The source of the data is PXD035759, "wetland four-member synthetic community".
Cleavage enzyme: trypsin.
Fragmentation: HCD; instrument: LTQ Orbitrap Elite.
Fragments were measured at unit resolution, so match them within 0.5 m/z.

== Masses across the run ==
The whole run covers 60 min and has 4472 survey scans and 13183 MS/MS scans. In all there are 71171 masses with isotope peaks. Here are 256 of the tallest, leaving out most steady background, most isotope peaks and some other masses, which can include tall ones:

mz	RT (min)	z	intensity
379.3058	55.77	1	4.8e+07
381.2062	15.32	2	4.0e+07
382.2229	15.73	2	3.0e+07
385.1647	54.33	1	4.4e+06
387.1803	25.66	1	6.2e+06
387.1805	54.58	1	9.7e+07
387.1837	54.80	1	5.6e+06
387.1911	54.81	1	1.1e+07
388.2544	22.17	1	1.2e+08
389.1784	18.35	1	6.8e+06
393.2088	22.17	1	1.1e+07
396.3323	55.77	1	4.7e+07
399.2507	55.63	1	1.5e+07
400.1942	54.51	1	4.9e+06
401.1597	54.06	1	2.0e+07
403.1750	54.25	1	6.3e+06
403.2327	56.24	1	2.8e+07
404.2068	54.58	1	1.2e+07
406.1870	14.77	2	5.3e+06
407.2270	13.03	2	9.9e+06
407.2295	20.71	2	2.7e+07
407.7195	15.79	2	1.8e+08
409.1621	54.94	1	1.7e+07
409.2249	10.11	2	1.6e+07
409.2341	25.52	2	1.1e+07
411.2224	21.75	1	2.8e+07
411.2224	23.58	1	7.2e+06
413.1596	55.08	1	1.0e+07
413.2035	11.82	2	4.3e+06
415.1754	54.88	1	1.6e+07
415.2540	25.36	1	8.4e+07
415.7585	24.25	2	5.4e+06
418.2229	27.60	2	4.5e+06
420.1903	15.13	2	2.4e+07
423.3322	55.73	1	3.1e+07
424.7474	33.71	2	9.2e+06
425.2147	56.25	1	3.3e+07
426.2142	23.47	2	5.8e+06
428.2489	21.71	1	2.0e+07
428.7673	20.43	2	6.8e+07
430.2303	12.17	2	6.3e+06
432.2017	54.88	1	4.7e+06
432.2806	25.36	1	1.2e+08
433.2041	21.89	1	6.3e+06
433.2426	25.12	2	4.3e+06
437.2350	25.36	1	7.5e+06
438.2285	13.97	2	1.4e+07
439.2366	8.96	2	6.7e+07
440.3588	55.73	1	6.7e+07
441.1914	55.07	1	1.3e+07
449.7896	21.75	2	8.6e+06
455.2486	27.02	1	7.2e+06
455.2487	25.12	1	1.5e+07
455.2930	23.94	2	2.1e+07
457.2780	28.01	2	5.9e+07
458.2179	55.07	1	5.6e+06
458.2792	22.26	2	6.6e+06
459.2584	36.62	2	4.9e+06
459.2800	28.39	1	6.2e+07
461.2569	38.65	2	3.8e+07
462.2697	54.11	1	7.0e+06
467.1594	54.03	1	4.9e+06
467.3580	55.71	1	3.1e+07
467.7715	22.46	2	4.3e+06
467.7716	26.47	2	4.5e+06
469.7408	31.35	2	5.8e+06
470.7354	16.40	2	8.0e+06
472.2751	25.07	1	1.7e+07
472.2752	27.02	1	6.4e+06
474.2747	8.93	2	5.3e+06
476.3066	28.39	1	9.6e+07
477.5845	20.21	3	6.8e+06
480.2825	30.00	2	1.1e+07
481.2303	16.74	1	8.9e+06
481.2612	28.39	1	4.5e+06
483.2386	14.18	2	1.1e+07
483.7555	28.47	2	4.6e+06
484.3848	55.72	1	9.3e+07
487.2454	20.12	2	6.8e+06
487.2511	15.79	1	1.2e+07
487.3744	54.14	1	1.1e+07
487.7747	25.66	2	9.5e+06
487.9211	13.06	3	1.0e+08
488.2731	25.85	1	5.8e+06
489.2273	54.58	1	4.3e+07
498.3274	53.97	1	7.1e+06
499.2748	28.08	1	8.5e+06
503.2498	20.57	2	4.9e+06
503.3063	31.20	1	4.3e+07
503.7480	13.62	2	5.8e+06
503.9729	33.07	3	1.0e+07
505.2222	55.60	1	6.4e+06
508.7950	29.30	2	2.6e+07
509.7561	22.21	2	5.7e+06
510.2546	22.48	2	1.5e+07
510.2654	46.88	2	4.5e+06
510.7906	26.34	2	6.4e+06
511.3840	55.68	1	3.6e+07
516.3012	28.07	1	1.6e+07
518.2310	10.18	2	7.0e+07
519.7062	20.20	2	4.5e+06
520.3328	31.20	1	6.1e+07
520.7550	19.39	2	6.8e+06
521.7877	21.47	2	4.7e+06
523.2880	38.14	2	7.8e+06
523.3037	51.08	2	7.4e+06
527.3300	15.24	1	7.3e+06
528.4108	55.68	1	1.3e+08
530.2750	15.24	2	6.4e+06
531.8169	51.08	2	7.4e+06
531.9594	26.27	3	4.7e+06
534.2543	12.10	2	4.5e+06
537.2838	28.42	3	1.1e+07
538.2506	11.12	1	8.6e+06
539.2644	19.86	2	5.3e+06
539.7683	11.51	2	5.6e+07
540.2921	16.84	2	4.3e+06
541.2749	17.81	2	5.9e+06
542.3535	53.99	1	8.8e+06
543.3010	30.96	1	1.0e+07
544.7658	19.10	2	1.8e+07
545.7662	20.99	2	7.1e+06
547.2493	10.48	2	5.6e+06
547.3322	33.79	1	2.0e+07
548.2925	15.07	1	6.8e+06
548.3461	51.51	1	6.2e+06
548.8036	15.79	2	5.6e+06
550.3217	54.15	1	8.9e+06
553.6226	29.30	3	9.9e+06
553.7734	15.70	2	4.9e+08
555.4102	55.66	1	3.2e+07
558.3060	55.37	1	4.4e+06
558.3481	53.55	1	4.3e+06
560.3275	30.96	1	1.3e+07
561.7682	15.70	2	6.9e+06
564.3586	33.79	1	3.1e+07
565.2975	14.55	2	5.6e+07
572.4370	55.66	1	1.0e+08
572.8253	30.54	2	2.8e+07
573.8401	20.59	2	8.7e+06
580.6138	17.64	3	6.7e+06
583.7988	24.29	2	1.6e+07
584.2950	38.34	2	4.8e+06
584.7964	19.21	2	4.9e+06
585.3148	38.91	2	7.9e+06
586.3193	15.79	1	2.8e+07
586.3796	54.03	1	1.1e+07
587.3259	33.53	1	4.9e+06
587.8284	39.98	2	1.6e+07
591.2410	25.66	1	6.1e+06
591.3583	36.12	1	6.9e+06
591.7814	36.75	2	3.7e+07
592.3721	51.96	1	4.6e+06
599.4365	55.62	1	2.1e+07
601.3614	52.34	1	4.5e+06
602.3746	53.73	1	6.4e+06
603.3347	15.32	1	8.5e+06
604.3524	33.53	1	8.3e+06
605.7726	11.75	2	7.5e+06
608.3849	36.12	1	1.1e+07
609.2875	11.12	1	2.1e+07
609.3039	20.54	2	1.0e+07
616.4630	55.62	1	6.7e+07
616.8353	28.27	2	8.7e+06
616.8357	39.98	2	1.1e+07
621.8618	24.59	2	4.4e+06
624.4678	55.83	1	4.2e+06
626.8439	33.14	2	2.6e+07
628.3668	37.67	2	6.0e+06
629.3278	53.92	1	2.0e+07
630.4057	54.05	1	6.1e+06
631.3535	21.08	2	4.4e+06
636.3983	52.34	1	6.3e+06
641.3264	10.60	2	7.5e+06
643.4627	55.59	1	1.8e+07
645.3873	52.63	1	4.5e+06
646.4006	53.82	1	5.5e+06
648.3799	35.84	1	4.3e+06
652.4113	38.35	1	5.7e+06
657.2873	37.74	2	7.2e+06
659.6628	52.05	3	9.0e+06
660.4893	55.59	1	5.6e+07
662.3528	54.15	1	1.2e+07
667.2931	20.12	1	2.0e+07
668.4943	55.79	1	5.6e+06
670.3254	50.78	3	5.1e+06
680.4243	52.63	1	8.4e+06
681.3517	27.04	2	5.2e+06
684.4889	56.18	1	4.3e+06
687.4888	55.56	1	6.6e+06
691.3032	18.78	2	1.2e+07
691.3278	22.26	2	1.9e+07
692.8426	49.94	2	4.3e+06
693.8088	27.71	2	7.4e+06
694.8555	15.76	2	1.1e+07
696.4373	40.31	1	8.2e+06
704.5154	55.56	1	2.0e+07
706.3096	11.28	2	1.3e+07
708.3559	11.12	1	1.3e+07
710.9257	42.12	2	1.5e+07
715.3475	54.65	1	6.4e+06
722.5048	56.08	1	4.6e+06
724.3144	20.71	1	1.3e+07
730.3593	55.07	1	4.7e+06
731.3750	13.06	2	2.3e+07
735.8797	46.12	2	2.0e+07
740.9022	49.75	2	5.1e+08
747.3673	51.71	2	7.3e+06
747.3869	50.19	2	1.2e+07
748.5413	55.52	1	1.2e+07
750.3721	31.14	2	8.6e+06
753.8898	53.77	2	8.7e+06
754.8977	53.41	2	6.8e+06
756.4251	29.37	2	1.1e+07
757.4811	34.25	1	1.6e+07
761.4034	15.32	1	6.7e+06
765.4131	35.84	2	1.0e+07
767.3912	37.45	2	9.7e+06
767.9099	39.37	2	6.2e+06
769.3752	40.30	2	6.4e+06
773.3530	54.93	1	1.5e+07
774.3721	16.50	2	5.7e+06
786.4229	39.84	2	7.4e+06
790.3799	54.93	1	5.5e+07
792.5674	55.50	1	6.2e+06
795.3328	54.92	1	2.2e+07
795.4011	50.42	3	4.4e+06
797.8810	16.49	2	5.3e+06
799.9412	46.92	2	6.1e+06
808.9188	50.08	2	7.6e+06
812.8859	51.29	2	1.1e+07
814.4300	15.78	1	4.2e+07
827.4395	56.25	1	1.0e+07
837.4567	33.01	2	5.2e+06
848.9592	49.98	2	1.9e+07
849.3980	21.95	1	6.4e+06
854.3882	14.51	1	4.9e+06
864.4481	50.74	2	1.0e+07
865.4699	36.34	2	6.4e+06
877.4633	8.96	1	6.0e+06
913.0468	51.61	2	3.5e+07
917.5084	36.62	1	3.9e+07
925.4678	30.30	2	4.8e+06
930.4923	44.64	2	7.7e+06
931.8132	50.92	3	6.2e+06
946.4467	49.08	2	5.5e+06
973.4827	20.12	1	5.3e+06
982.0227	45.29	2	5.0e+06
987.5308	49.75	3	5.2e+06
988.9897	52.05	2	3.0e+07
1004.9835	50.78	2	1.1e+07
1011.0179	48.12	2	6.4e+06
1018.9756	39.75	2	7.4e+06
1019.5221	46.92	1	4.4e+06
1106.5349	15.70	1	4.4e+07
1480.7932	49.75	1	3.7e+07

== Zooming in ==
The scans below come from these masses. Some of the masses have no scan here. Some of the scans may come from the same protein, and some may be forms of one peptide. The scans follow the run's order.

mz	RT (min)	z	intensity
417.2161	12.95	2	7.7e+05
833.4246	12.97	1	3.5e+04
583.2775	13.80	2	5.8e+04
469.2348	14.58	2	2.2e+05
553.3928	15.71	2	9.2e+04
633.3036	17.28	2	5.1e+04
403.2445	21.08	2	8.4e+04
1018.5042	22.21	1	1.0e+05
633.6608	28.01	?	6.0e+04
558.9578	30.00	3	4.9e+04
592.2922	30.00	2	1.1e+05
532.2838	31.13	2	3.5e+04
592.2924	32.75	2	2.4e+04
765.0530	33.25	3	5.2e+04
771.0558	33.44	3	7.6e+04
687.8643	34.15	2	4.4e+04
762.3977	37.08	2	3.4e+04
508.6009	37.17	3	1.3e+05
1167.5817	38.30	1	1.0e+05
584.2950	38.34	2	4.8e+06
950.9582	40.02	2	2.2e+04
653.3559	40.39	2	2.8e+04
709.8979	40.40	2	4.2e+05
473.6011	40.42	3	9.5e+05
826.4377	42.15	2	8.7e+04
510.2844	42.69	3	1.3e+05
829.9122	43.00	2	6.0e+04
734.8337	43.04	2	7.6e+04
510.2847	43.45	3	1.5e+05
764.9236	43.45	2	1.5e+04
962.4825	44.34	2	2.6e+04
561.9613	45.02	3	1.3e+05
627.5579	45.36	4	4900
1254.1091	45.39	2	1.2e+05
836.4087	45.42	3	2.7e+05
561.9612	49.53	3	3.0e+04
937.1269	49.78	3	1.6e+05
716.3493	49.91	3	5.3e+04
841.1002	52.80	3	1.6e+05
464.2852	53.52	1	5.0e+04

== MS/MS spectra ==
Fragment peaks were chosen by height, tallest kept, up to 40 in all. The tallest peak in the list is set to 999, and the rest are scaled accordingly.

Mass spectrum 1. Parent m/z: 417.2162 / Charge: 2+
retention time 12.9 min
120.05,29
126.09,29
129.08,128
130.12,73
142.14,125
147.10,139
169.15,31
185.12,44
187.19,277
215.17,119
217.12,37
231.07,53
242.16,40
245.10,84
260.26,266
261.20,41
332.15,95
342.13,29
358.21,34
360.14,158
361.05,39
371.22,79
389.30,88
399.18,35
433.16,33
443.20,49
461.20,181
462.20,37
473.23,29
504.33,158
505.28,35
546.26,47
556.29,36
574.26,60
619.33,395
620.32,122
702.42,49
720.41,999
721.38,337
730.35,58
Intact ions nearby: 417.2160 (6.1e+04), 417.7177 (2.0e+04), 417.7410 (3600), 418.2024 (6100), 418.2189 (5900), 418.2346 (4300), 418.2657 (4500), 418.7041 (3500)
Identified fragments: 147.10 [y1] | 260.26 [y2] | 389.30 [y3] | 504.33 [y4] | 619.33 [y5] | 720.41 [y6] | 215.17 [b2] | 574.26 [b5] | 129.08 [y1-H2O] | 242.16 [y2-H2O] | 371.22 [y3-H2O] | 702.42 [y6-H2O] | 556.29 [b5-H2O] | 187.19 [a2] | 546.26 [a5] | 505.28 [y4 M+1] | 620.32 [y5 M+1] | 721.38 [y6 M+1]
Shortlist:
#1 ITDDELK | 99%

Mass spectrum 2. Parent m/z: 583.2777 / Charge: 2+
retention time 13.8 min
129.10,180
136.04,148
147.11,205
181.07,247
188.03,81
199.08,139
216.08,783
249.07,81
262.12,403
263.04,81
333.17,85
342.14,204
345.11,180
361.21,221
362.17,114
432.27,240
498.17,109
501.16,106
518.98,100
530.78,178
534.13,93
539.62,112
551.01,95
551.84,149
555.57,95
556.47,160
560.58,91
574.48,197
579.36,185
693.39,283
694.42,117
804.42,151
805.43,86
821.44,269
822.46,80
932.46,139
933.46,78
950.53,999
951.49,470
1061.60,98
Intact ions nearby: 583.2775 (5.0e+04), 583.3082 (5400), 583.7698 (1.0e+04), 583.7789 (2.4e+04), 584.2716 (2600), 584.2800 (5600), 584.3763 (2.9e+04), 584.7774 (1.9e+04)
Identified fragments: 147.11 [y1] | 262.12 [y2] | 361.21 [y3] | 432.27 [y4] | 579.36 [y5] | 693.39 [y6] | 821.44 [y7] | 950.53 [y8] | 216.08 [b2] | 345.11 [b3] | 129.10 [y1-H2O] | 804.42 [y7-NH3] | 932.46 [y8-H2O] | 199.08 [b2-NH3] | 188.03 [a2] | 574.48 [precursor-H2O++] | 694.42 [y6 M+1] | 822.46 [y7 M+1] | 951.49 [y8 M+1]
Shortlist:
#1 SQEQNFAVDK | 99%

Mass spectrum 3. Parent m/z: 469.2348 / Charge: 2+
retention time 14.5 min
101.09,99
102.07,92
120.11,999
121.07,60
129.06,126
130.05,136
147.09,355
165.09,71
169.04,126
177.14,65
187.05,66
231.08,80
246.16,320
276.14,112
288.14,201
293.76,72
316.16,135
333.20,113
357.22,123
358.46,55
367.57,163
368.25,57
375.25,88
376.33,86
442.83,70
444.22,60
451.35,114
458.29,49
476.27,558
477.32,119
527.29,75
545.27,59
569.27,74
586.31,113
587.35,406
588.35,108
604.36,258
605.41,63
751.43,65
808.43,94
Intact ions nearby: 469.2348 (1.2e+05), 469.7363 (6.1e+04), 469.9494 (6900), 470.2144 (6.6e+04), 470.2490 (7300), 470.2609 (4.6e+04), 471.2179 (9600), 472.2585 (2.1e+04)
Identified fragments: 147.09 [y1] | 246.16 [y2] | 375.25 [y3] | 476.27 [y4] | 604.36 [y5] | 751.43 [y6] | 808.43 [y7] | 187.05 [b2] | 129.06 [y1-H2O] | 130.05 [y1-NH3] | 357.22 [y3-H2O] | 458.29 [y4-H2O] | 586.31 [y5-H2O] | 587.35 [y5-NH3] | 293.76 [y5-H2O++] | 169.04 [b2-H2O] | 316.16 [b3-H2O] | 444.22 [b4-H2O] | 545.27 [b5-H2O] | 120.11 [imm. F] | 477.32 [y4 M+1] | 588.35 [y5-NH3 M+1] | 605.41 [y5 M+1]
Shortlist:
#1 EGFQTEVK | 99%

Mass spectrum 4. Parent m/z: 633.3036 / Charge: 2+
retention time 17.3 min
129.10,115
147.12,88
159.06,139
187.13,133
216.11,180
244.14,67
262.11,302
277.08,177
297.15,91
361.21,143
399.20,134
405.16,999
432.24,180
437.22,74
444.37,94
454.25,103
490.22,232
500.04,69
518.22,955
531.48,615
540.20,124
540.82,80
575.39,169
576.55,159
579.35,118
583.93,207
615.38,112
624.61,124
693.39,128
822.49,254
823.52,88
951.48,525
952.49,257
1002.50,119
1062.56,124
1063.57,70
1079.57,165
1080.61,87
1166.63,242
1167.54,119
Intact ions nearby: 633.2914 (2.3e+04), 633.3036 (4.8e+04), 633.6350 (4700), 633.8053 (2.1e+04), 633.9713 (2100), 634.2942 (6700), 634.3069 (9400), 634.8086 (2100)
Against scan 2, the neutral mass is about 100.05 Da heavier. The peaks in common include that scan's y1, y2, y3, y4, y5 and y6.
Identified fragments: 147.12 [y1] | 262.11 [y2] | 361.21 [y3] | 432.24 [y4] | 579.35 [y5] | 693.39 [y6] | 822.49 [y7] | 951.48 [y8] | 1079.57 [y9] | 540.20 [y9++] | 1166.63 [y10] | 583.93 [y10++] | 187.13 [b2] | 444.37 [b4] | 129.10 [y1-H2O] | 244.14 [y2-H2O] | 1062.56 [y9-NH3] | 531.48 [y9-H2O++] | 297.15 [b3-H2O] | 159.06 [a2] | 624.61 [precursor-H2O++] | 823.52 [y7 M+1] | 952.49 [y8 M+1] | 1063.57 [y9-NH3 M+1] | 1080.61 [y9 M+1] | 1167.54 [y10 M+1]
Shortlist:
#1 VSQEQ(deam)NFAVDK | 95%

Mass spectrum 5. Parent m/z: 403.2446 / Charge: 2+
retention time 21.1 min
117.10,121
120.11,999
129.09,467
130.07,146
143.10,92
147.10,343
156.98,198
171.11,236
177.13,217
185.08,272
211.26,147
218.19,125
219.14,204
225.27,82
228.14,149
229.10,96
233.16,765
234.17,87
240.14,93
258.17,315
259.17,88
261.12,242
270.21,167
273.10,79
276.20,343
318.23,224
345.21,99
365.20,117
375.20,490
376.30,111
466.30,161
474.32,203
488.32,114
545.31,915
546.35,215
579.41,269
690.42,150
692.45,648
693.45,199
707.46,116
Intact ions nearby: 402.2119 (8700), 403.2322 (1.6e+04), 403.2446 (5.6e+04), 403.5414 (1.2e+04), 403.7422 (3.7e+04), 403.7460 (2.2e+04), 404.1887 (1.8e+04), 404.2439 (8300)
Identified fragments: 147.10 [y1] | 276.20 [y2] | 375.20 [y3] | 474.32 [y4] | 545.31 [y5] | 273.10 [y5++] | 692.45 [y6] | 261.12 [b2] | 129.09 [y1-H2O] | 258.17 [y2-H2O] | 233.16 [a2] | 120.11 [imm. F] | 376.30 [y3 M+1] | 546.35 [y5 M+1] | 693.45 [y6 M+1]
Shortlist:
#1 IFAVVEK | 95%

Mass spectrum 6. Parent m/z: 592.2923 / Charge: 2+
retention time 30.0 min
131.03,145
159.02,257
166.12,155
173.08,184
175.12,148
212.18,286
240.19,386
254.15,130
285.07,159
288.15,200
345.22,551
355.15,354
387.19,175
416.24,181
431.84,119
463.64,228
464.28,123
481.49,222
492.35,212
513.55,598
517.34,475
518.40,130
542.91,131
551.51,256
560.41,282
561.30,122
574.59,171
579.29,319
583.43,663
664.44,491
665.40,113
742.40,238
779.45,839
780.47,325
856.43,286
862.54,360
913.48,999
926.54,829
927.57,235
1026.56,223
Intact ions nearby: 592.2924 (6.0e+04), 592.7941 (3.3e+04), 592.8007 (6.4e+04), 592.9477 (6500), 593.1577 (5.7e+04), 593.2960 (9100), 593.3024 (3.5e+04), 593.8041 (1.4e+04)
Identified fragments: 175.12 [y1] | 288.15 [y2] | 416.24 [y3] | 517.34 [y4] | 664.44 [y5] | 779.45 [y6] | 926.54 [y7] | 513.55 [y8++] | 159.02 [b2] | 240.19 [b3-H2O] | 387.19 [b4-H2O] | 131.03 [a2] | 583.43 [precursor-H2O++] | 518.40 [y4 M+1] | 665.40 [y5 M+1] | 780.47 [y6 M+1] | 927.57 [y7 M+1]
Shortlist:
#1 GTVM(ox)DFTQLR | 99%

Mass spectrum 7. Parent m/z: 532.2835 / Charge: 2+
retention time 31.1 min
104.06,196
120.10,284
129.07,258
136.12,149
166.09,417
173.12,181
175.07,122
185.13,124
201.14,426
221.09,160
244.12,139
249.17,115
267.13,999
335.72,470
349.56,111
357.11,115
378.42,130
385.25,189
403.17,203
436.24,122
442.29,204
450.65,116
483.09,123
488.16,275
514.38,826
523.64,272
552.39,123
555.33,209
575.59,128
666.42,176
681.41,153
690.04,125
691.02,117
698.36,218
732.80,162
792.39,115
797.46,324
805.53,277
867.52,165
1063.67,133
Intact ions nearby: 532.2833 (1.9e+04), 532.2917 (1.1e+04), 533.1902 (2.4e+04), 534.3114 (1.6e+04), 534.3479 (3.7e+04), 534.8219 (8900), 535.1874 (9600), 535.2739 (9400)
Identified fragments: 166.09 [y1] | 267.13 [y2] | 488.16 [b4] | 698.36 [b6] | 797.46 [b7] | 249.17 [y2-H2O] | 357.11 [b3-NH3] | 681.41 [b6-NH3] | 120.10 [imm. F]
Shortlist:
#1 MNKNPIVTF | 99%

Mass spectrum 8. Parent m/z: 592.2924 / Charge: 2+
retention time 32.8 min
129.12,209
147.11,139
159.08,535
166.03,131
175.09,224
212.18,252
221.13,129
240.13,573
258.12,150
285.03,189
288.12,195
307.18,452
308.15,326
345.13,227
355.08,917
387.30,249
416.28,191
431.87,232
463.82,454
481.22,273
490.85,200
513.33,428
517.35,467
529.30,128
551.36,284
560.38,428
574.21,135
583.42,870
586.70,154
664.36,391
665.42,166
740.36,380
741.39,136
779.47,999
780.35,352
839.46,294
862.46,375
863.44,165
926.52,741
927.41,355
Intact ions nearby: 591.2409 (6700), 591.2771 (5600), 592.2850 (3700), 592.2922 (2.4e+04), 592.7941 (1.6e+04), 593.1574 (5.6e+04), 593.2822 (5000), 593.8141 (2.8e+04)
Same precursor as scan 6, but 3 min later. The peaks in common include that scan's y1, y2, y3, y4, y5, y6, y7 and y8++.
Identified fragments: 175.09 [y1] | 288.12 [y2] | 416.28 [y3] | 517.35 [y4] | 664.36 [y5] | 779.47 [y6] | 926.52 [y7] | 463.82 [y7++] | 513.33 [y8++] | 159.08 [b2] | 258.12 [b3] | 240.13 [b3-H2O] | 387.30 [b4-H2O] | 583.42 [precursor-H2O++] | 665.42 [y5 M+1] | 780.35 [y6 M+1] | 927.41 [y7 M+1]
Shortlist:
#1 GTVM(ox)DFTQLR | 99%

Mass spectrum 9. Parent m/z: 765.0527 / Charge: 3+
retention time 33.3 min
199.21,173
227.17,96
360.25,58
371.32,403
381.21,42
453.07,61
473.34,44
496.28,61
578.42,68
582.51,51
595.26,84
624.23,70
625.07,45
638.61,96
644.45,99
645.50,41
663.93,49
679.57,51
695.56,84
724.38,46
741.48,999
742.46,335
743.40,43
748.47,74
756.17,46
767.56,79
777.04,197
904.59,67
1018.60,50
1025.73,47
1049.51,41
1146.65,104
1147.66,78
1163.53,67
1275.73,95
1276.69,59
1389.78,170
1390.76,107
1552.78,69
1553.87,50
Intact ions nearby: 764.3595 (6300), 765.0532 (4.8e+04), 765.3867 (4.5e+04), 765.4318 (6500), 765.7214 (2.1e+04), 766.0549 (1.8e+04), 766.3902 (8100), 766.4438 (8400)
Identified fragments: 360.25 [y3] | 473.34 [y4] | 644.45 [y6] | 741.48 [y7] | 371.32 [y7++] | 904.59 [y8] | 453.07 [y8++] | 1018.60 [y9] | 227.17 [b2] | 578.42 [b5] | 679.57 [b6] | 1146.65 [b11] | 1275.73 [b12] | 638.61 [b12++] | 1389.78 [b13] | 695.56 [b13++] | 1552.78 [b14] | 777.04 [b14++] | 724.38 [y7-NH3] | 748.47 [b7-H2O] | 199.21 [a2] | 645.50 [y6 M+1] | 742.46 [y7 M+1] | 1390.76 [b13 M+1] | 1553.87 [b14 M+1]
Shortlist:
#1 LILTHTSPD(-h2o)GEENYPGNLNVK | 45%
#2 LILTHTSPDGE(-h2o)ENYPGNLNVK | 25%
#3 LILTHTS(-h2o)PDGEENYPGNLNVK | 10%
#4 LILTHTSPDGEE(-h2o)NYPGNLNVK | 5%
#5 other | 15%
Same sequence; the site is what is uncertain.

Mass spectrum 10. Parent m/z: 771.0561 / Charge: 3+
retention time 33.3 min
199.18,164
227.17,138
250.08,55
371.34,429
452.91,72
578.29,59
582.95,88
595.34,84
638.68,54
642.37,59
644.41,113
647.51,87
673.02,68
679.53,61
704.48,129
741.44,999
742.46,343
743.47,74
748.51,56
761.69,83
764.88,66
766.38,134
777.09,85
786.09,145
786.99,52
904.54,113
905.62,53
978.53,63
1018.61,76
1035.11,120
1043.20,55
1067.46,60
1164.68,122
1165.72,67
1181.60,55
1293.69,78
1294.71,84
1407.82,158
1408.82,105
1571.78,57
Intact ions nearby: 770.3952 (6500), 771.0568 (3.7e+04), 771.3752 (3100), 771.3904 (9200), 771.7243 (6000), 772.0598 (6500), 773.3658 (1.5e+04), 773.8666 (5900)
Identified fragments: 644.41 [y6] | 741.44 [y7] | 371.34 [y7++] | 904.54 [y8] | 452.91 [y8++] | 1018.61 [y9] | 1043.20 [y19++] | 227.17 [b2] | 578.29 [b5] | 679.53 [b6] | 766.38 [b7] | 978.53 [b9] | 1164.68 [b11] | 582.95 [b11++] | 1293.69 [b12] | 647.51 [b12++] | 1407.82 [b13] | 704.48 [b13++] | 786.09 [b14++] | 748.51 [b7-H2O] | 777.09 [b14-H2O++] | 199.18 [a2] | 742.46 [y7 M+1] | 905.62 [y8 M+1] | 1165.72 [b11 M+1] | 1408.82 [b13 M+1]
Shortlist:
#1 LILTHTSPDGEENYPGNLNVK | 99%

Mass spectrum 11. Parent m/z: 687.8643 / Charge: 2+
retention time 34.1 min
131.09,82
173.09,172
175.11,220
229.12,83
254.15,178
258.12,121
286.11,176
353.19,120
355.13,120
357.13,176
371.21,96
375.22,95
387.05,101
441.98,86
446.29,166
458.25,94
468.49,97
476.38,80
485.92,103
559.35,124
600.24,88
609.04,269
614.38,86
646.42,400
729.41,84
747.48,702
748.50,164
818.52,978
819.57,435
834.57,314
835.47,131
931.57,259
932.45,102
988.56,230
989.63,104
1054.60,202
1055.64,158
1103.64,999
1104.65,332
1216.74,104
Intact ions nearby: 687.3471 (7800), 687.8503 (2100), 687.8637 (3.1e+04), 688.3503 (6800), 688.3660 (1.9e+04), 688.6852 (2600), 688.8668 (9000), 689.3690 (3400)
Identified fragments: 175.11 [y1] | 375.22 [y3] | 446.29 [y4] | 559.35 [y5] | 646.42 [y6] | 747.48 [y7] | 818.52 [y8] | 931.57 [y9] | 988.56 [y10] | 1103.64 [y11] | 1216.74 [y12] | 609.04 [y12++] | 729.41 [b8] | 485.92 [y10-H2O++] | 254.15 [b3-H2O] | 131.09 [a2] | 748.50 [y7 M+1] | 819.57 [y8 M+1] | 932.45 [y9 M+1] | 989.63 [y10 M+1] | 1104.65 [y11 M+1]
Shortlist:
#1 ASLDGLATSLAAER | 99%

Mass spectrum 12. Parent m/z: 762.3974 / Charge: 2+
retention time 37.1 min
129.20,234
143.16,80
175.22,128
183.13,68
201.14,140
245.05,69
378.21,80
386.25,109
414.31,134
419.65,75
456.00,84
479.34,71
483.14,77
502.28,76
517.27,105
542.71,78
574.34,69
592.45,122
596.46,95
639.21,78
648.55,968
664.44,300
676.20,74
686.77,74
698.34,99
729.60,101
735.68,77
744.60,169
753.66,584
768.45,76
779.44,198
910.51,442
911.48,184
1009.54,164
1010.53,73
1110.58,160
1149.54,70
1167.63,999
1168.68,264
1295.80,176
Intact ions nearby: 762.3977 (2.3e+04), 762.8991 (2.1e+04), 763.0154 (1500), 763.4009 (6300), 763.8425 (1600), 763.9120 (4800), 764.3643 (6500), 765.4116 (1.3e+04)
Compared with scan 8, this peptide measures about 340.21 Da heavier. The peaks in common include that scan's y1, y4, y5 and y6.
Identified fragments: 175.22 [y1] | 517.27 [y4] | 664.44 [y5] | 779.44 [y6] | 910.51 [y7] | 456.00 [y7++] | 1009.54 [y8] | 1110.58 [y9] | 1167.63 [y10] | 1295.80 [y11] | 648.55 [y11++] | 698.34 [y12++] | 414.31 [b4] | 1149.54 [y10-H2O] | 596.46 [b6-H2O] | 201.14 [a2] | 386.25 [a4] | 753.66 [precursor-H2O++] | 911.48 [y7 M+1] | 1010.53 [y8 M+1] | 1168.68 [y10 M+1]
Shortlist:
#1 EVKGTVMDFTQLR | 99%

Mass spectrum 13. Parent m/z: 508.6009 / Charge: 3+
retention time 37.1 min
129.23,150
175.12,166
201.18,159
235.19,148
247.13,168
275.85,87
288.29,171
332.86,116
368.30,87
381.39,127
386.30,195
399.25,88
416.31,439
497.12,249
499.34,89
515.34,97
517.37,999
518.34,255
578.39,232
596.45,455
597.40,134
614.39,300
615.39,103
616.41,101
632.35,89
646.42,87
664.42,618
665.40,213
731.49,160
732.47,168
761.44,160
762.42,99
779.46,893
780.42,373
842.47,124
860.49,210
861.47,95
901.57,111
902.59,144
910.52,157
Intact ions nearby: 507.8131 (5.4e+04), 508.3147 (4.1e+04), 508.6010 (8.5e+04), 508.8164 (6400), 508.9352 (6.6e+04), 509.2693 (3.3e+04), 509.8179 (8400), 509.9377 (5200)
The same neutral mass as scan 12, at another charge and at about the same time. Recurring here: scan 12's y1, y4, y5, y6 and y7.
Identified fragments: 175.12 [y1] | 288.29 [y2] | 416.31 [y3] | 517.37 [y4] | 664.42 [y5] | 332.86 [y5++] | 779.46 [y6] | 910.52 [y7] | 515.34 [b5] | 614.39 [b6] | 860.49 [b8] | 399.25 [y3-NH3] | 499.34 [y4-H2O] | 646.42 [y5-H2O] | 761.44 [y6-H2O] | 381.39 [y6-H2O++] | 842.47 [b8-H2O] | 201.18 [a2] | 386.30 [a4] | 518.34 [y4 M+1] | 615.39 [b6 M+1] | 665.40 [y5 M+1] | 762.42 [y6-H2O M+1] | 780.42 [y6 M+1] | 861.47 [b8 M+1]
Shortlist:
#1 EVKGTVMDFTQLR | 99%

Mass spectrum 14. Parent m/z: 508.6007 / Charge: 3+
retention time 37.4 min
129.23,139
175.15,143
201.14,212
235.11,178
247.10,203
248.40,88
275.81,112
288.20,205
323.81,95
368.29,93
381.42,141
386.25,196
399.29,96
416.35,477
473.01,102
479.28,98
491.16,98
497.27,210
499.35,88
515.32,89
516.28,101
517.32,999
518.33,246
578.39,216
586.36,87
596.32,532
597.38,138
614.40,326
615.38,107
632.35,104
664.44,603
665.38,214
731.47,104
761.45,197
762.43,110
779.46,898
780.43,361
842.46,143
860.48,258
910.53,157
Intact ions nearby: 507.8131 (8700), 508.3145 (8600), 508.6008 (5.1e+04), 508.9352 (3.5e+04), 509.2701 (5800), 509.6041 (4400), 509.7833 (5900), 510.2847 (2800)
Same neutral mass as scan 12, in a different charge state and at about the same time. Shared peaks include scan 12's y1, y4, y5, y6 and y7.
Identified fragments: 175.15 [y1] | 288.20 [y2] | 416.35 [y3] | 517.32 [y4] | 664.44 [y5] | 779.46 [y6] | 910.53 [y7] | 515.32 [b5] | 614.40 [b6] | 860.48 [b8] | 399.29 [y3-NH3] | 499.35 [y4-H2O] | 761.45 [y6-H2O] | 381.42 [y6-H2O++] | 842.46 [b8-H2O] | 201.14 [a2] | 386.25 [a4] | 518.33 [y4 M+1] | 615.38 [b6 M+1] | 665.38 [y5 M+1] | 762.43 [y6-H2O M+1] | 780.43 [y6 M+1]
Shortlist:
#1 EVKGTVMDFTQLR | 99%

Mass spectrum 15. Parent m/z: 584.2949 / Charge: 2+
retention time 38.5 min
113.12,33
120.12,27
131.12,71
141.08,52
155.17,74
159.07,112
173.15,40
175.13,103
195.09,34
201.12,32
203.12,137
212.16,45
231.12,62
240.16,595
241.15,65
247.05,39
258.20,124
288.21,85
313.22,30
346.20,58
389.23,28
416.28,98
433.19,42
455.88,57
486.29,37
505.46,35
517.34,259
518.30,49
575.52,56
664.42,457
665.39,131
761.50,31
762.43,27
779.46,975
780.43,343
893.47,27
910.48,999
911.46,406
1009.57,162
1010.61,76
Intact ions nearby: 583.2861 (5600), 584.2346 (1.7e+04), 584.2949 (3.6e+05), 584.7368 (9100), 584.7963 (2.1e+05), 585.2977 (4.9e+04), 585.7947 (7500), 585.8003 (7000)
Against scan 6, the neutral mass is about 15.99 Da lighter. Recurring here: scan 6's b2, y1, y2, y3, y4, y5 and y6. Moved by the same mass, divided by the ion's charge: scan 6's y7 to 910.48, y8++ to 505.46.
Identified fragments: 175.13 [y1] | 288.21 [y2] | 416.28 [y3] | 517.34 [y4] | 664.42 [y5] | 779.46 [y6] | 910.48 [y7] | 455.88 [y7++] | 1009.57 [y8] | 505.46 [y8++] | 159.07 [b2] | 258.20 [b3] | 389.23 [b4] | 761.50 [y6-H2O] | 893.47 [y7-NH3] | 141.08 [b2-H2O] | 240.16 [b3-H2O] | 486.29 [b5-H2O] | 131.12 [a2] | 575.52 [precursor-H2O++] | 120.12 [imm. F] | 518.30 [y4 M+1] | 665.39 [y5 M+1] | 780.43 [y6 M+1] | 911.46 [y7 M+1] | 1010.61 [y8 M+1]
Shortlist:
#1 GTVMDFTQLR | 99%

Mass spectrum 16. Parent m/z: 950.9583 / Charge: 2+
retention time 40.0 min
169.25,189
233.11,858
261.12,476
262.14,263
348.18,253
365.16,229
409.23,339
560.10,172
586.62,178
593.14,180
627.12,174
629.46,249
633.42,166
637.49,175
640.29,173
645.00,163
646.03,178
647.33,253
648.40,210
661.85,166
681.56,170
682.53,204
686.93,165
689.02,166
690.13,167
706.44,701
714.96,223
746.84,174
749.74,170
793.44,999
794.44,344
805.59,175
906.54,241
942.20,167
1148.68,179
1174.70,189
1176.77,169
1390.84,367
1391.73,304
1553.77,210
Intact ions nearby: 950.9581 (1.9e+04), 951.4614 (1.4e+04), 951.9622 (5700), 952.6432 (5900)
Identified fragments: 262.14 [y2] | 409.23 [y3] | 706.44 [y6] | 793.44 [y7] | 906.54 [y8] | 1148.68 [y10] | 1390.84 [y13] | 1553.77 [y14] | 261.12 [b2] | 348.18 [b3] | 686.93 [y13-H2O++] | 233.11 [a2] | 942.20 [precursor-H2O++] | 794.44 [y7 M+1] | 1391.73 [y13 M+1]
Shortlist:
#1 M(ox)ISYGNANQISPSIFDK | 99%

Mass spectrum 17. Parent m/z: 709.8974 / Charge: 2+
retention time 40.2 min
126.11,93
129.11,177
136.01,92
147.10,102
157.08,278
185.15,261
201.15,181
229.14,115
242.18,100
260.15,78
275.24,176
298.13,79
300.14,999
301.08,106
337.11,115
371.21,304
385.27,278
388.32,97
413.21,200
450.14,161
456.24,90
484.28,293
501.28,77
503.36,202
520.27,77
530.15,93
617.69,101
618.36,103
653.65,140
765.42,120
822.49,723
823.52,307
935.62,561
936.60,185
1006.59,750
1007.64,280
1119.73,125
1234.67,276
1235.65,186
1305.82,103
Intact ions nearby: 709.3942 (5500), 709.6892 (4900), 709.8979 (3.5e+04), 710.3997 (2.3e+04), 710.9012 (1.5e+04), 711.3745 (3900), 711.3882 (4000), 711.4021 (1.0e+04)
Identified fragments: 147.10 [y1] | 275.24 [y2] | 388.32 [y3] | 503.36 [y4] | 618.36 [y5] | 765.42 [y6] | 822.49 [y7] | 935.62 [y8] | 1006.59 [y9] | 1119.73 [y10] | 1234.67 [y11] | 1305.82 [y12] | 653.65 [y12++] | 185.15 [b2] | 300.14 [b3] | 413.21 [b4] | 484.28 [b5] | 129.11 [y1-H2O] | 371.21 [y3-NH3] | 157.08 [a2] | 385.27 [a4] | 456.24 [a5] | 823.52 [y7 M+1] | 936.60 [y8 M+1] | 1007.64 [y9 M+1] | 1235.65 [y11 M+1]
Shortlist:
#1 IADIALGFDDLKK | 99%

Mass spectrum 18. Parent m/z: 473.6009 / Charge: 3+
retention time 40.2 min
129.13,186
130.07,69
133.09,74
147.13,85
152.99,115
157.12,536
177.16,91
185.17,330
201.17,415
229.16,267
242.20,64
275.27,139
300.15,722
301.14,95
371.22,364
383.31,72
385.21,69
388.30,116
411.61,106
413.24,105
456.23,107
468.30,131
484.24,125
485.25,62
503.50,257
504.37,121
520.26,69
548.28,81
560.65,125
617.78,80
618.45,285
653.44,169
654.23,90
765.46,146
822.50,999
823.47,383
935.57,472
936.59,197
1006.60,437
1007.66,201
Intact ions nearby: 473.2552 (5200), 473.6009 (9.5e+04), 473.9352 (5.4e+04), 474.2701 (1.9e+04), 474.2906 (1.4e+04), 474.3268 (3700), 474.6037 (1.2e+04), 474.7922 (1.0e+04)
Same neutral mass as scan 17, in a different charge state and at about the same time. Shared peaks include scan 17's y3, y4, y5, y6, y7, y8, y9 and y12++.
Identified fragments: 147.13 [y1] | 275.27 [y2] | 388.30 [y3] | 503.50 [y4] | 618.45 [y5] | 765.46 [y6] | 383.31 [y6++] | 822.50 [y7] | 411.61 [y7++] | 935.57 [y8] | 468.30 [y8++] | 1006.60 [y9] | 560.65 [y10++] | 617.78 [y11++] | 653.44 [y12++] | 185.17 [b2] | 300.15 [b3] | 413.24 [b4] | 484.24 [b5] | 129.13 [y1-H2O] | 157.12 [a2] | 385.21 [a4] | 823.47 [y7 M+1] | 936.59 [y8 M+1] | 1007.66 [y9 M+1]
Shortlist:
#1 IADIALGFDDLKK | 99%

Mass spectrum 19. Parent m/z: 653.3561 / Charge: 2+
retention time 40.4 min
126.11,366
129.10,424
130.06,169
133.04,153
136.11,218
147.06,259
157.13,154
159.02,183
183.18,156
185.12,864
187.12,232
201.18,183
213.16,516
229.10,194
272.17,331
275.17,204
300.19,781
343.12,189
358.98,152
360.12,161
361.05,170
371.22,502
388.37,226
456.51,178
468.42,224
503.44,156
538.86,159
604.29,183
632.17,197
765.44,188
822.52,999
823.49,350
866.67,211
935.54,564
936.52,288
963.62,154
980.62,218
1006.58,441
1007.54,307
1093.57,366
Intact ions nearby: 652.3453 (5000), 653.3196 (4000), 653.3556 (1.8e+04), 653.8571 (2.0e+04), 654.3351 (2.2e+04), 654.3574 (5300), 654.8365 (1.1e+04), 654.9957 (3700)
Compared with scan 17, this peptide measures about 113.08 Da lighter. The two peak together, so the shorter may have broken off the longer in the ion source. Recurring here: scan 17's y1, y2, y3, y4, y6, y7, y8 and y9. Shifted by that mass: that scan's b3 to 187.12 (b2 here), b4 to 300.19 (b3 here), b5 to 371.22 (b4 here).
Identified fragments: 147.06 [y1] | 275.17 [y2] | 388.37 [y3] | 503.44 [y4] | 765.44 [y6] | 822.52 [y7] | 935.54 [y8] | 468.42 [y8++] | 1006.58 [y9] | 187.12 [b2] | 300.19 [b3] | 371.22 [b4] | 129.10 [y1-H2O] | 159.02 [a2] | 272.17 [a3] | 823.49 [y7 M+1] | 936.52 [y8 M+1] | 1007.54 [y9 M+1]
Shortlist:
#1 ADIALGFDDLKK | 99%

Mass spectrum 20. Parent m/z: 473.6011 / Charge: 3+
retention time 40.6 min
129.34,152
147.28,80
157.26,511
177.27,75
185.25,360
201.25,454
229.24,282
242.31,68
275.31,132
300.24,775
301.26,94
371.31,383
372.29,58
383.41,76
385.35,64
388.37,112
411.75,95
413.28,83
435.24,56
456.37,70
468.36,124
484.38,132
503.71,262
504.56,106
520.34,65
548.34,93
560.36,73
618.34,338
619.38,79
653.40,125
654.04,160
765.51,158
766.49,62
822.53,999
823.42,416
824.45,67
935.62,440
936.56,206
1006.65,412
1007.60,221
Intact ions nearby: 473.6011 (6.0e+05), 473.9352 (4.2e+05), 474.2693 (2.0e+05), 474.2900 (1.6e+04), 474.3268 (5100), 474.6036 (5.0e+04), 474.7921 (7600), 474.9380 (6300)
The same precursor as scan 18 and at about the same time. Shared peaks include that scan's y6++, y7, y7++, y8, y8++, y9, y10++ and y12++.
Identified fragments: 147.28 [y1] | 275.31 [y2] | 388.37 [y3] | 618.34 [y5] | 765.51 [y6] | 383.41 [y6++] | 822.53 [y7] | 411.75 [y7++] | 935.62 [y8] | 468.36 [y8++] | 1006.65 [y9] | 503.71 [y9++] | 560.36 [y10++] | 653.40 [y12++] | 185.25 [b2] | 300.24 [b3] | 413.28 [b4] | 484.38 [b5] | 371.31 [y3-NH3] | 157.26 [a2] | 385.35 [a4] | 456.37 [a5] | 372.29 [y3-NH3 M+1] | 619.38 [y5 M+1] | 766.49 [y6 M+1] | 823.42 [y7 M+1] | 936.56 [y8 M+1] | 1007.60 [y9 M+1]
Shortlist:
#1 IADIALGFDDLKK | 99%

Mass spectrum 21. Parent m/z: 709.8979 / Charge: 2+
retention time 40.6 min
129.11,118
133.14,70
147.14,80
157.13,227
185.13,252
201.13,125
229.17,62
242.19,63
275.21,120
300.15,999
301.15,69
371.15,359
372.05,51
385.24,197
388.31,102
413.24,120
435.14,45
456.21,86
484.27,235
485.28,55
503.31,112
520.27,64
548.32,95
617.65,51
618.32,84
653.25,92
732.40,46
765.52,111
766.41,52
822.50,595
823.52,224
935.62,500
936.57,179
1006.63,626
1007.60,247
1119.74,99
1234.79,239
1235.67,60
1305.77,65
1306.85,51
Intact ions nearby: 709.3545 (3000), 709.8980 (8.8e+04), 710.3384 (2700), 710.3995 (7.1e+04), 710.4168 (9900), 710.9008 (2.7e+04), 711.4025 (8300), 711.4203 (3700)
The same neutral mass as scan 20, in a different charge state and at about the same time. The peaks in common include that scan's y2, y3, y5, y6, y7, y8, y9 and y12++.
Identified fragments: 147.14 [y1] | 275.21 [y2] | 388.31 [y3] | 503.31 [y4] | 618.32 [y5] | 765.52 [y6] | 822.50 [y7] | 935.62 [y8] | 1006.63 [y9] | 1119.74 [y10] | 1234.79 [y11] | 1305.77 [y12] | 653.25 [y12++] | 185.13 [b2] | 300.15 [b3] | 413.24 [b4] | 484.27 [b5] | 129.11 [y1-H2O] | 157.13 [a2] | 385.24 [a4] | 456.21 [a5] | 766.41 [y6 M+1] | 823.52 [y7 M+1] | 936.57 [y8 M+1] | 1007.60 [y9 M+1] | 1235.67 [y11 M+1] | 1306.85 [y12 M+1]
Shortlist:
#1 IADIALGFDDLKK | 99%

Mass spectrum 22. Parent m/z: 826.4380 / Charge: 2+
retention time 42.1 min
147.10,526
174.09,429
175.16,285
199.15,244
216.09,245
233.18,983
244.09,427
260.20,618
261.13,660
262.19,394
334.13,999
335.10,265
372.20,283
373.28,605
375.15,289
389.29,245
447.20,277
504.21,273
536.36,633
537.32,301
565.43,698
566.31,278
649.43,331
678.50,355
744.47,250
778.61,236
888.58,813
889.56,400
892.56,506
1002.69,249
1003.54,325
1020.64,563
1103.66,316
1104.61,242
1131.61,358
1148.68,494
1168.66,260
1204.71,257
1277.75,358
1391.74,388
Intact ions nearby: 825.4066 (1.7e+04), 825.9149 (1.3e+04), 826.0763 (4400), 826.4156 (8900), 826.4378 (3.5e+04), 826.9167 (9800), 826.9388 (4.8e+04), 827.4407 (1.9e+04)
Identified fragments: 147.10 [y1] | 260.20 [y2] | 373.28 [y3] | 536.36 [y4] | 649.43 [y5] | 778.61 [y6] | 892.56 [y7] | 447.20 [y7++] | 1020.64 [y8] | 1148.68 [y9] | 1277.75 [y10] | 1391.74 [y11] | 261.13 [b2] | 375.15 [b3] | 504.21 [b4] | 1003.54 [b8] | 233.18 [a2] | 537.32 [y4 M+1]
Shortlist:
#1 IFNEQQNEIYILK | 99%

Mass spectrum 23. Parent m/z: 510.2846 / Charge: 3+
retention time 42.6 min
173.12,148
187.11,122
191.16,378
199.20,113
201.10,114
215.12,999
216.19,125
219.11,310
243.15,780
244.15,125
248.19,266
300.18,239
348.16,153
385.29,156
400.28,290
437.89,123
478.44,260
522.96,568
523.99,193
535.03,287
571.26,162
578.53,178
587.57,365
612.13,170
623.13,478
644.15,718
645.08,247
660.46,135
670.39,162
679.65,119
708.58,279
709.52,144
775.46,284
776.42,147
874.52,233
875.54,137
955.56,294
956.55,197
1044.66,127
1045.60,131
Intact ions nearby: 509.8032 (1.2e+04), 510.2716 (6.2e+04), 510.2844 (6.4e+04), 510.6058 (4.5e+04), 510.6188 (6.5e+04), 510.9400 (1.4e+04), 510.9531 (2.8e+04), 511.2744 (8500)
Identified fragments: 400.28 [y3] | 660.46 [y5] | 775.46 [y6] | 874.52 [y7] | 437.89 [y7++] | 1044.66 [y9] | 522.96 [y9++] | 587.57 [y10++] | 644.15 [y11++] | 708.58 [y12++] | 243.15 [b2] | 578.53 [y10-H2O++] | 215.12 [a2] | 776.42 [y6 M+1] | 875.54 [y7 M+1]
Shortlist:
#1 LELEGLVDM(ox)IPRK | 99%

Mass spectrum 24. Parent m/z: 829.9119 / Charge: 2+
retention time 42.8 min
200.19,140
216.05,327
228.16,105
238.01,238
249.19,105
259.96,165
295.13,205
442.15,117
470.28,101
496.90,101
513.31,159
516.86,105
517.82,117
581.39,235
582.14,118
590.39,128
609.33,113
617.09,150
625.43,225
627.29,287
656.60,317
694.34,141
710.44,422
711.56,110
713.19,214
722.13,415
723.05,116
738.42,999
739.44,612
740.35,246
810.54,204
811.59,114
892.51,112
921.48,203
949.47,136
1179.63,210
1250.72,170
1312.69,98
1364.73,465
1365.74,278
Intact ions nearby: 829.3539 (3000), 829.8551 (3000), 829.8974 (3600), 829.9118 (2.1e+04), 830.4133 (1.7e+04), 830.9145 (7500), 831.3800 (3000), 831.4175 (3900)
Identified fragments: 295.13 [y2] | 609.33 [y5] | 710.44 [y6] | 921.48 [y9] | 625.43 [b5] | 738.42 [b6] | 892.51 [b8] | 949.47 [b9] | 1179.63 [b11] | 590.39 [b11++] | 1250.72 [b12] | 1364.73 [b13] | 711.56 [y6 M+1] | 739.44 [b6 M+1] | 1365.74 [b13 M+1]
Shortlist:
#1 RYFGTLPGGTEANIY | 99%

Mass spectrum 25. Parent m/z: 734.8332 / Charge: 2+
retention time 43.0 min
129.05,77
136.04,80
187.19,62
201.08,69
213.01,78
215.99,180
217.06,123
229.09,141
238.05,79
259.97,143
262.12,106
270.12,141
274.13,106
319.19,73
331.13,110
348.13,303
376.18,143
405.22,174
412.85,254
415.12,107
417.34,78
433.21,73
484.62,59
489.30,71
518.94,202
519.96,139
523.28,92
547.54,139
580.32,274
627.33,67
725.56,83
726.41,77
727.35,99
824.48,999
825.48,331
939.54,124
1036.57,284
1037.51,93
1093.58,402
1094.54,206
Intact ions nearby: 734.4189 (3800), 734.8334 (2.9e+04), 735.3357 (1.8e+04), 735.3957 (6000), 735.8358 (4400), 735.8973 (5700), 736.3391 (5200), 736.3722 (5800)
Identified fragments: 319.19 [y3] | 523.28 [y5] | 580.32 [y6] | 727.35 [y7] | 824.48 [y8] | 412.85 [y8++] | 939.54 [y9] | 1036.57 [y10] | 518.94 [y10++] | 1093.58 [y11] | 547.54 [y11++] | 229.09 [b4] | 376.18 [b5] | 433.21 [b6] | 415.12 [b6-H2O] | 627.33 [b8-H2O] | 201.08 [a4] | 348.13 [a5] | 405.22 [a6] | 825.48 [y8 M+1] | 1037.51 [y10 M+1] | 1094.54 [y11 M+1]
Shortlist:
#1 GGGGFGPDPFGGFSGR | 99%

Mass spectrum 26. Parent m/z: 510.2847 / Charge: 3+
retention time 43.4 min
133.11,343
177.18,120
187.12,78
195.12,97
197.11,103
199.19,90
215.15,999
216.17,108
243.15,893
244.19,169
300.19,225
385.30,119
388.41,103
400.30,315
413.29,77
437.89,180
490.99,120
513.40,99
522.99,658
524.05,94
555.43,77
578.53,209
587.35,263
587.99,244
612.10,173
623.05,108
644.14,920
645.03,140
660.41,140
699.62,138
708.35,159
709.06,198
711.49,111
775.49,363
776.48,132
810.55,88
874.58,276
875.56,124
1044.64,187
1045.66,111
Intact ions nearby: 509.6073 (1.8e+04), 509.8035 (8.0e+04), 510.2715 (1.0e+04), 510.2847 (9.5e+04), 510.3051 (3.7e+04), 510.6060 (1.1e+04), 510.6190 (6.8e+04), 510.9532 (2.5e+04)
Same precursor as scan 23. The peaks in common include that scan's y6, y7, y7++, y9, y9++, y10++, y11++ and y12++.
Identified fragments: 400.30 [y3] | 513.40 [y4] | 660.41 [y5] | 775.49 [y6] | 388.41 [y6++] | 874.58 [y7] | 437.89 [y7++] | 1044.64 [y9] | 522.99 [y9++] | 587.35 [y10++] | 644.14 [y11++] | 708.35 [y12++] | 243.15 [b2] | 578.53 [y10-H2O++] | 699.62 [y12-H2O++] | 215.15 [a2] | 776.48 [y6 M+1] | 875.56 [y7 M+1] | 1045.66 [y9 M+1]
Shortlist:
#1 LELEGLVDM(ox)IPRK | 99%

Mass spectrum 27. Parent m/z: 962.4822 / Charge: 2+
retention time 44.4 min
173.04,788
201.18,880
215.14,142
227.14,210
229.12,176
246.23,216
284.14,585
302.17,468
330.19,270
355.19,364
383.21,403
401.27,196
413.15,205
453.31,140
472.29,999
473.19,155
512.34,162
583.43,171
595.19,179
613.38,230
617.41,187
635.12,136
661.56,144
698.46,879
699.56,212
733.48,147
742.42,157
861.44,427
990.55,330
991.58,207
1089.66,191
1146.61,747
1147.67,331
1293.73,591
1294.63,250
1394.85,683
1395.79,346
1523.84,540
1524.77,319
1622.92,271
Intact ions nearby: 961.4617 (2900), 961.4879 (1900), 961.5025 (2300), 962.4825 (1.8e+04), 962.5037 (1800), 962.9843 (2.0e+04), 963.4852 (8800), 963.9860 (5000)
Identified fragments: 246.23 [y2] | 472.29 [y4] | 698.46 [y6] | 861.44 [y7] | 990.55 [y8] | 1089.66 [y9] | 1146.61 [y10] | 1293.73 [y11] | 1394.85 [y12] | 1523.84 [y13] | 1622.92 [y14] | 201.18 [b2] | 302.17 [b3] | 401.27 [b4] | 583.43 [y5-H2O] | 284.14 [b3-H2O] | 383.21 [b4-H2O] | 512.34 [b5-H2O] | 613.38 [b6-H2O] | 173.04 [a2] | 473.19 [y4 M+1] | 699.56 [y6 M+1] | 991.58 [y8 M+1] | 1147.67 [y10 M+1] | 1294.63 [y11 M+1] | 1395.79 [y12 M+1] | 1524.77 [y13 M+1]
Shortlist:
#1 TVTVETFGVEYPEPEKV | 99%

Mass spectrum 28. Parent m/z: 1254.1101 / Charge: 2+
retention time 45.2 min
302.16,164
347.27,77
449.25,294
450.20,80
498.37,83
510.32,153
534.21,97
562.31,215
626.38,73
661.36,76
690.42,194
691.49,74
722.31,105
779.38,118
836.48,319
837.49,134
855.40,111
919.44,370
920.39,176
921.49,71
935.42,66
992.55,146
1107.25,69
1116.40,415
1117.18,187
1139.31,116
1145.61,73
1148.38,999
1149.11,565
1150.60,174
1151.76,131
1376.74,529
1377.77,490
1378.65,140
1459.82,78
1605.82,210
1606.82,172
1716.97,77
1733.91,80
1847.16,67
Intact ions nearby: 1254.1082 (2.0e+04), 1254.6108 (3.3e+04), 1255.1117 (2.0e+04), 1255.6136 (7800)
Identified fragments: 347.27 [y3] | 510.32 [y4] | 722.31 [y6] | 779.38 [y7] | 836.48 [y8] | 935.42 [y9] | 992.55 [y10] | 1150.60 [y12] | 1376.74 [y14] | 1605.82 [y17] | 1733.91 [y18] | 1148.38 [y23++] | 661.36 [b6] | 1716.97 [y18-NH3] | 1139.31 [y23-H2O++] | 837.49 [y8 M+1] | 1151.76 [y12 M+1] | 1377.77 [y14 M+1] | 1606.82 [y17 M+1]
Shortlist:
#1 VIPGFM(ox)IQGGDPEGTGVGGPDYSIK | 98%

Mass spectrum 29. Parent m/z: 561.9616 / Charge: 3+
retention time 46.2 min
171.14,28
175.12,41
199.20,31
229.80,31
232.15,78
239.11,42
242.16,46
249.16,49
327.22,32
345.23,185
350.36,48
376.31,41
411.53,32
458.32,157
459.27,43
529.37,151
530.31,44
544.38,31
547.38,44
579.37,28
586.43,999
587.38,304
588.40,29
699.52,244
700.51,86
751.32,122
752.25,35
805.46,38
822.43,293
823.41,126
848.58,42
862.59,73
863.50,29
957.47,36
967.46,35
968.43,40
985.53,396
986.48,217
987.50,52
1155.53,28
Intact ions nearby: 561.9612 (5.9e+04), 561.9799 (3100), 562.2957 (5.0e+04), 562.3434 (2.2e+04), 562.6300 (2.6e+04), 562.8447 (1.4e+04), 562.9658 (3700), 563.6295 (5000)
Identified fragments: 175.12 [y1] | 232.15 [y2] | 345.23 [y3] | 458.32 [y4] | 229.80 [y4++] | 529.37 [y5] | 586.43 [y6] | 699.52 [y7] | 350.36 [y7++] | 862.59 [y8] | 751.32 [b6] | 822.43 [b7] | 985.53 [b8] | 1155.53 [b10] | 327.22 [y3-H2O] | 805.46 [b7-NH3] | 967.46 [b8-H2O] | 968.43 [b8-NH3] | 459.27 [y4 M+1] | 530.31 [y5 M+1] | 587.38 [y6 M+1] | 700.51 [y7 M+1] | 752.25 [b6 M+1] | 823.41 [b7 M+1] | 863.50 [y8 M+1] | 986.48 [b8 M+1]
Shortlist:
#1 KYTENDAYIGALIGR | 99%

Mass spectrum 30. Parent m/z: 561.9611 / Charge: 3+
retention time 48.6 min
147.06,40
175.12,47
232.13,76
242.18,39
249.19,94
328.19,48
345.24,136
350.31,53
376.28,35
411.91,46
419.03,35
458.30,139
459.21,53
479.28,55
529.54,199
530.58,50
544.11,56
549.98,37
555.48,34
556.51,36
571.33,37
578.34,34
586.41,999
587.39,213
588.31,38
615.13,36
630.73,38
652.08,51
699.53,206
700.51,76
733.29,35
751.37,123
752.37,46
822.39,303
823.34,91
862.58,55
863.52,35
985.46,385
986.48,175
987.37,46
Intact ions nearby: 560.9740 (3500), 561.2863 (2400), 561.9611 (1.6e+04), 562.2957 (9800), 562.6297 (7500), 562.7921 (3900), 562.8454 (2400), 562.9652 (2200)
The same precursor as scan 29, but 2 min later. Shared peaks include that scan's y2, y3, y4, y5, y6, y7, y7++ and y8.
Identified fragments: 175.12 [y1] | 232.13 [y2] | 345.24 [y3] | 458.30 [y4] | 529.54 [y5] | 586.41 [y6] | 699.53 [y7] | 350.31 [y7++] | 862.58 [y8] | 751.37 [b6] | 822.39 [b7] | 411.91 [b7++] | 985.46 [b8] | 549.98 [b9++] | 578.34 [b10++] | 328.19 [y3-NH3] | 733.29 [b6-H2O] | 459.21 [y4 M+1] | 530.58 [y5 M+1] | 587.39 [y6 M+1] | 700.51 [y7 M+1] | 752.37 [b6 M+1] | 823.34 [b7 M+1] | 863.52 [y8 M+1] | 986.48 [b8 M+1]
Shortlist:
#1 KYTENDAYIGALIGR | 99%

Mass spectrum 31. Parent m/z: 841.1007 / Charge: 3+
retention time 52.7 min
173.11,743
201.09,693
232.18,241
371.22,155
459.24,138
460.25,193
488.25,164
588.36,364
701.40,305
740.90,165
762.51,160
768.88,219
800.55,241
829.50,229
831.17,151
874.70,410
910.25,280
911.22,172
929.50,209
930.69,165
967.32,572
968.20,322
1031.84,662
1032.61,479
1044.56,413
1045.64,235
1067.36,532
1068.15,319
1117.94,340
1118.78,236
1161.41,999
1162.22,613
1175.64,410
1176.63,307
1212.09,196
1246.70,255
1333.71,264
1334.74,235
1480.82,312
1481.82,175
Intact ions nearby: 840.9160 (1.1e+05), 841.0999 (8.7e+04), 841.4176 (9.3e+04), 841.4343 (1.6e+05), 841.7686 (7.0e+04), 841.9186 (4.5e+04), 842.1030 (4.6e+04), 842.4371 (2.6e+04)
Identified fragments: 1246.70 [y11] | 831.17 [y15++] | 874.70 [y16++] | 910.25 [y17++] | 967.32 [y18++] | 1067.36 [y20++] | 1161.41 [y22++] | 1212.09 [y23++] | 201.09 [b2] | 371.22 [b4-H2O] | 173.11 [a2] | 459.24 [y8++ or y12+++] | 460.25 [y4 or b5] | 1031.84 [y19++ or b20++] | 1117.94 [y21++ or y10]
Shortlist:
#1 VTSTAENASTAIEEISKTIDEIAK | 99%

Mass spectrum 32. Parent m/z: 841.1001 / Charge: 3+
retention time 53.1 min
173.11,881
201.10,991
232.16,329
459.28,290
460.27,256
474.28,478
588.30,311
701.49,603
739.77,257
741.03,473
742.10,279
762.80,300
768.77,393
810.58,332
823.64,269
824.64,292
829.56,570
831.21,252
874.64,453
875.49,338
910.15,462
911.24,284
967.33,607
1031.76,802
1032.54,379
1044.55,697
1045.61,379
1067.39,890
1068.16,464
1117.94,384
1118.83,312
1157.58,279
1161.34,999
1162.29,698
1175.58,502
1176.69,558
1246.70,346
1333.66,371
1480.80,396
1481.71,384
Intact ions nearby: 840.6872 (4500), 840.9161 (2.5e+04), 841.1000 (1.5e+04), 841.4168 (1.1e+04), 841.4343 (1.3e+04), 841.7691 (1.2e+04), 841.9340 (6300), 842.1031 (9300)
Same precursor as scan 31 and at about the same time. Shared peaks include that scan's b2, y11, y15++, y16++, y17++, y18++, y20++ and y22++.
Identified fragments: 1246.70 [y11] | 831.21 [y15++] | 874.64 [y16++] | 910.15 [y17++] | 967.33 [y18++] | 1067.39 [y20++] | 1161.34 [y22++] | 201.10 [b2] | 173.11 [a2] | 459.28 [y8++ or y12+++] | 739.77 [y21-H2O+++ or y21-NH3+++] | 1031.76 [y19++ or b20++] | 1117.94 [y21++ or y10]
Shortlist:
#1 VTSTAENASTAIEEISKTIDEIAK | 90%

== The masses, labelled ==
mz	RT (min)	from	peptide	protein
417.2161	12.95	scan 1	ITDDELK	Transcriptional regulator, GntR family (B8I3T4)
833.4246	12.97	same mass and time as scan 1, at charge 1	ITDDELK	Transcriptional regulator, GntR family (B8I3T4)
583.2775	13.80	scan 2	SQEQNFAVDK	Methyl-accepting chemotaxis sensory transducer (B8I488)
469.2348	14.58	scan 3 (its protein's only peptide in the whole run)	EGFQTEVK	AMP-dependent synthetase and ligase (B8I679) (rests on one peptide)
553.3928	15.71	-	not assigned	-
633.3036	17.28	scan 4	VSQEQ(deam)NFAVDK	Methyl-accepting chemotaxis sensory transducer (B8I488)
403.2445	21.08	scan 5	IFAVVEK	Methyl-accepting chemotaxis sensory transducer (B8I488)
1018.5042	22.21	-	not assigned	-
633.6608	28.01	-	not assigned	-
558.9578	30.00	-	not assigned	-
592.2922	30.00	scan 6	GTVM(ox)DFTQLR	Aldose 1-epimerase (B8I1I7)
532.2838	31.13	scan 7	MNKNPIVTF	Peptidyl-prolyl cis-trans isomerase (B8I1F8)
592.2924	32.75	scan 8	GTVM(ox)DFTQLR	Aldose 1-epimerase (B8I1I7)
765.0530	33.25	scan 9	LILTHTSPD(-h2o)GEENYPGNLNVK (site uncertain)	Aldose 1-epimerase (B8I1I7)
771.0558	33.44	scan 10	LILTHTSPDGEENYPGNLNVK	Aldose 1-epimerase (B8I1I7)
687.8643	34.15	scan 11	ASLDGLATSLAAER	Transcriptional regulator, GntR family (B8I3T4)
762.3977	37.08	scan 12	EVKGTVMDFTQLR	Aldose 1-epimerase (B8I1I7)
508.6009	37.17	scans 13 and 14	EVKGTVMDFTQLR	Aldose 1-epimerase (B8I1I7)
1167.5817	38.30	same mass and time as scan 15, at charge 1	GTVMDFTQLR	Aldose 1-epimerase (B8I1I7)
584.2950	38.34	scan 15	GTVMDFTQLR	Aldose 1-epimerase (B8I1I7)
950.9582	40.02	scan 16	M(ox)ISYGNANQISPSIFDK	Uncharacterized protein (B8I4U3)
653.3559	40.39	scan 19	ADIALGFDDLKK	Aldose 1-epimerase (B8I1I7)
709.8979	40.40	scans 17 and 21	IADIALGFDDLKK	Aldose 1-epimerase (B8I1I7)
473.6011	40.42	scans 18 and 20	IADIALGFDDLKK	Aldose 1-epimerase (B8I1I7)
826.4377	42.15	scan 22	IFNEQQNEIYILK	Uncharacterized protein (B8I4U3)
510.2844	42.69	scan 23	LELEGLVDM(ox)IPRK	Transcriptional regulator, GntR family (B8I3T4)
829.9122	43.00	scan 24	RYFGTLPGGTEANIY	Aldose 1-epimerase (B8I1I7)
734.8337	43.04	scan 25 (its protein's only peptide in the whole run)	GGGGFGPDPFGGFSGR	DnaJ protein, putative (Q72AW4) (rests on one peptide)
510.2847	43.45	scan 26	LELEGLVDM(ox)IPRK	Transcriptional regulator, GntR family (B8I3T4)
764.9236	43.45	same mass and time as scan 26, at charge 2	LELEGLVDM(ox)IPRK	Transcriptional regulator, GntR family (B8I3T4)
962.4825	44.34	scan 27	TVTVETFGVEYPEPEKV	Peptidyl-prolyl cis-trans isomerase (B8I1F8)
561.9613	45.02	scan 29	KYTENDAYIGALIGR	Aldose 1-epimerase (B8I1I7)
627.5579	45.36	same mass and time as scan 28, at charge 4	VIPGFM(ox)IQGGDPEGTGVGGPDYSIK	Peptidyl-prolyl cis-trans isomerase (B8I1F8)
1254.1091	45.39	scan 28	VIPGFM(ox)IQGGDPEGTGVGGPDYSIK	Peptidyl-prolyl cis-trans isomerase (B8I1F8)
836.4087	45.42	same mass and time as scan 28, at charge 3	VIPGFM(ox)IQGGDPEGTGVGGPDYSIK	Peptidyl-prolyl cis-trans isomerase (B8I1F8)
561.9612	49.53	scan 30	KYTENDAYIGALIGR	Aldose 1-epimerase (B8I1I7)
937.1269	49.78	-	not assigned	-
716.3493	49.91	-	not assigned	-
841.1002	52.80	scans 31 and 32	VTSTAENASTAIEEISKTIDEIAK	Methyl-accepting chemotaxis sensory transducer (B8I488)
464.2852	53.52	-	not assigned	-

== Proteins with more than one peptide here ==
- Scans 1, 11, 23 and 26: 3 peptides of Transcriptional regulator, GntR family (Ccel_0023, B8I3T4). These scans cover residues 62-74 and 94-114 of its 228 residues.
- Scans 2, 4, 5, 31 and 32: 4 peptides of Methyl-accepting chemotaxis sensory transducer (Ccel_2179, B8I488). These scans cover residues 125-148, 216-222 and 310-320 of its 415 residues.
- Scans 6, 8, 9, 10, 12, 13, 14, 15, 17, 18, 19, 20, 21, 24, 29 and 30: 7 peptides of Aldose 1-epimerase (Ccel_1431, B8I1I7). These scans cover residues 6-20, 51-77, 130-150 and 220-232 of its 354 residues.
- Scans 7, 27 and 28: 3 peptides of Peptidyl-prolyl cis-trans isomerase (Ccel_1402, B8I1F8). These scans cover residues 1-9, 50-74 and 157-173 of its 173 residues.
- Scans 16 and 22: 2 peptides of Uncharacterized protein (Ccel_2258, B8I4U3). These scans cover residues 193-209 and 224-236 of its 358 residues.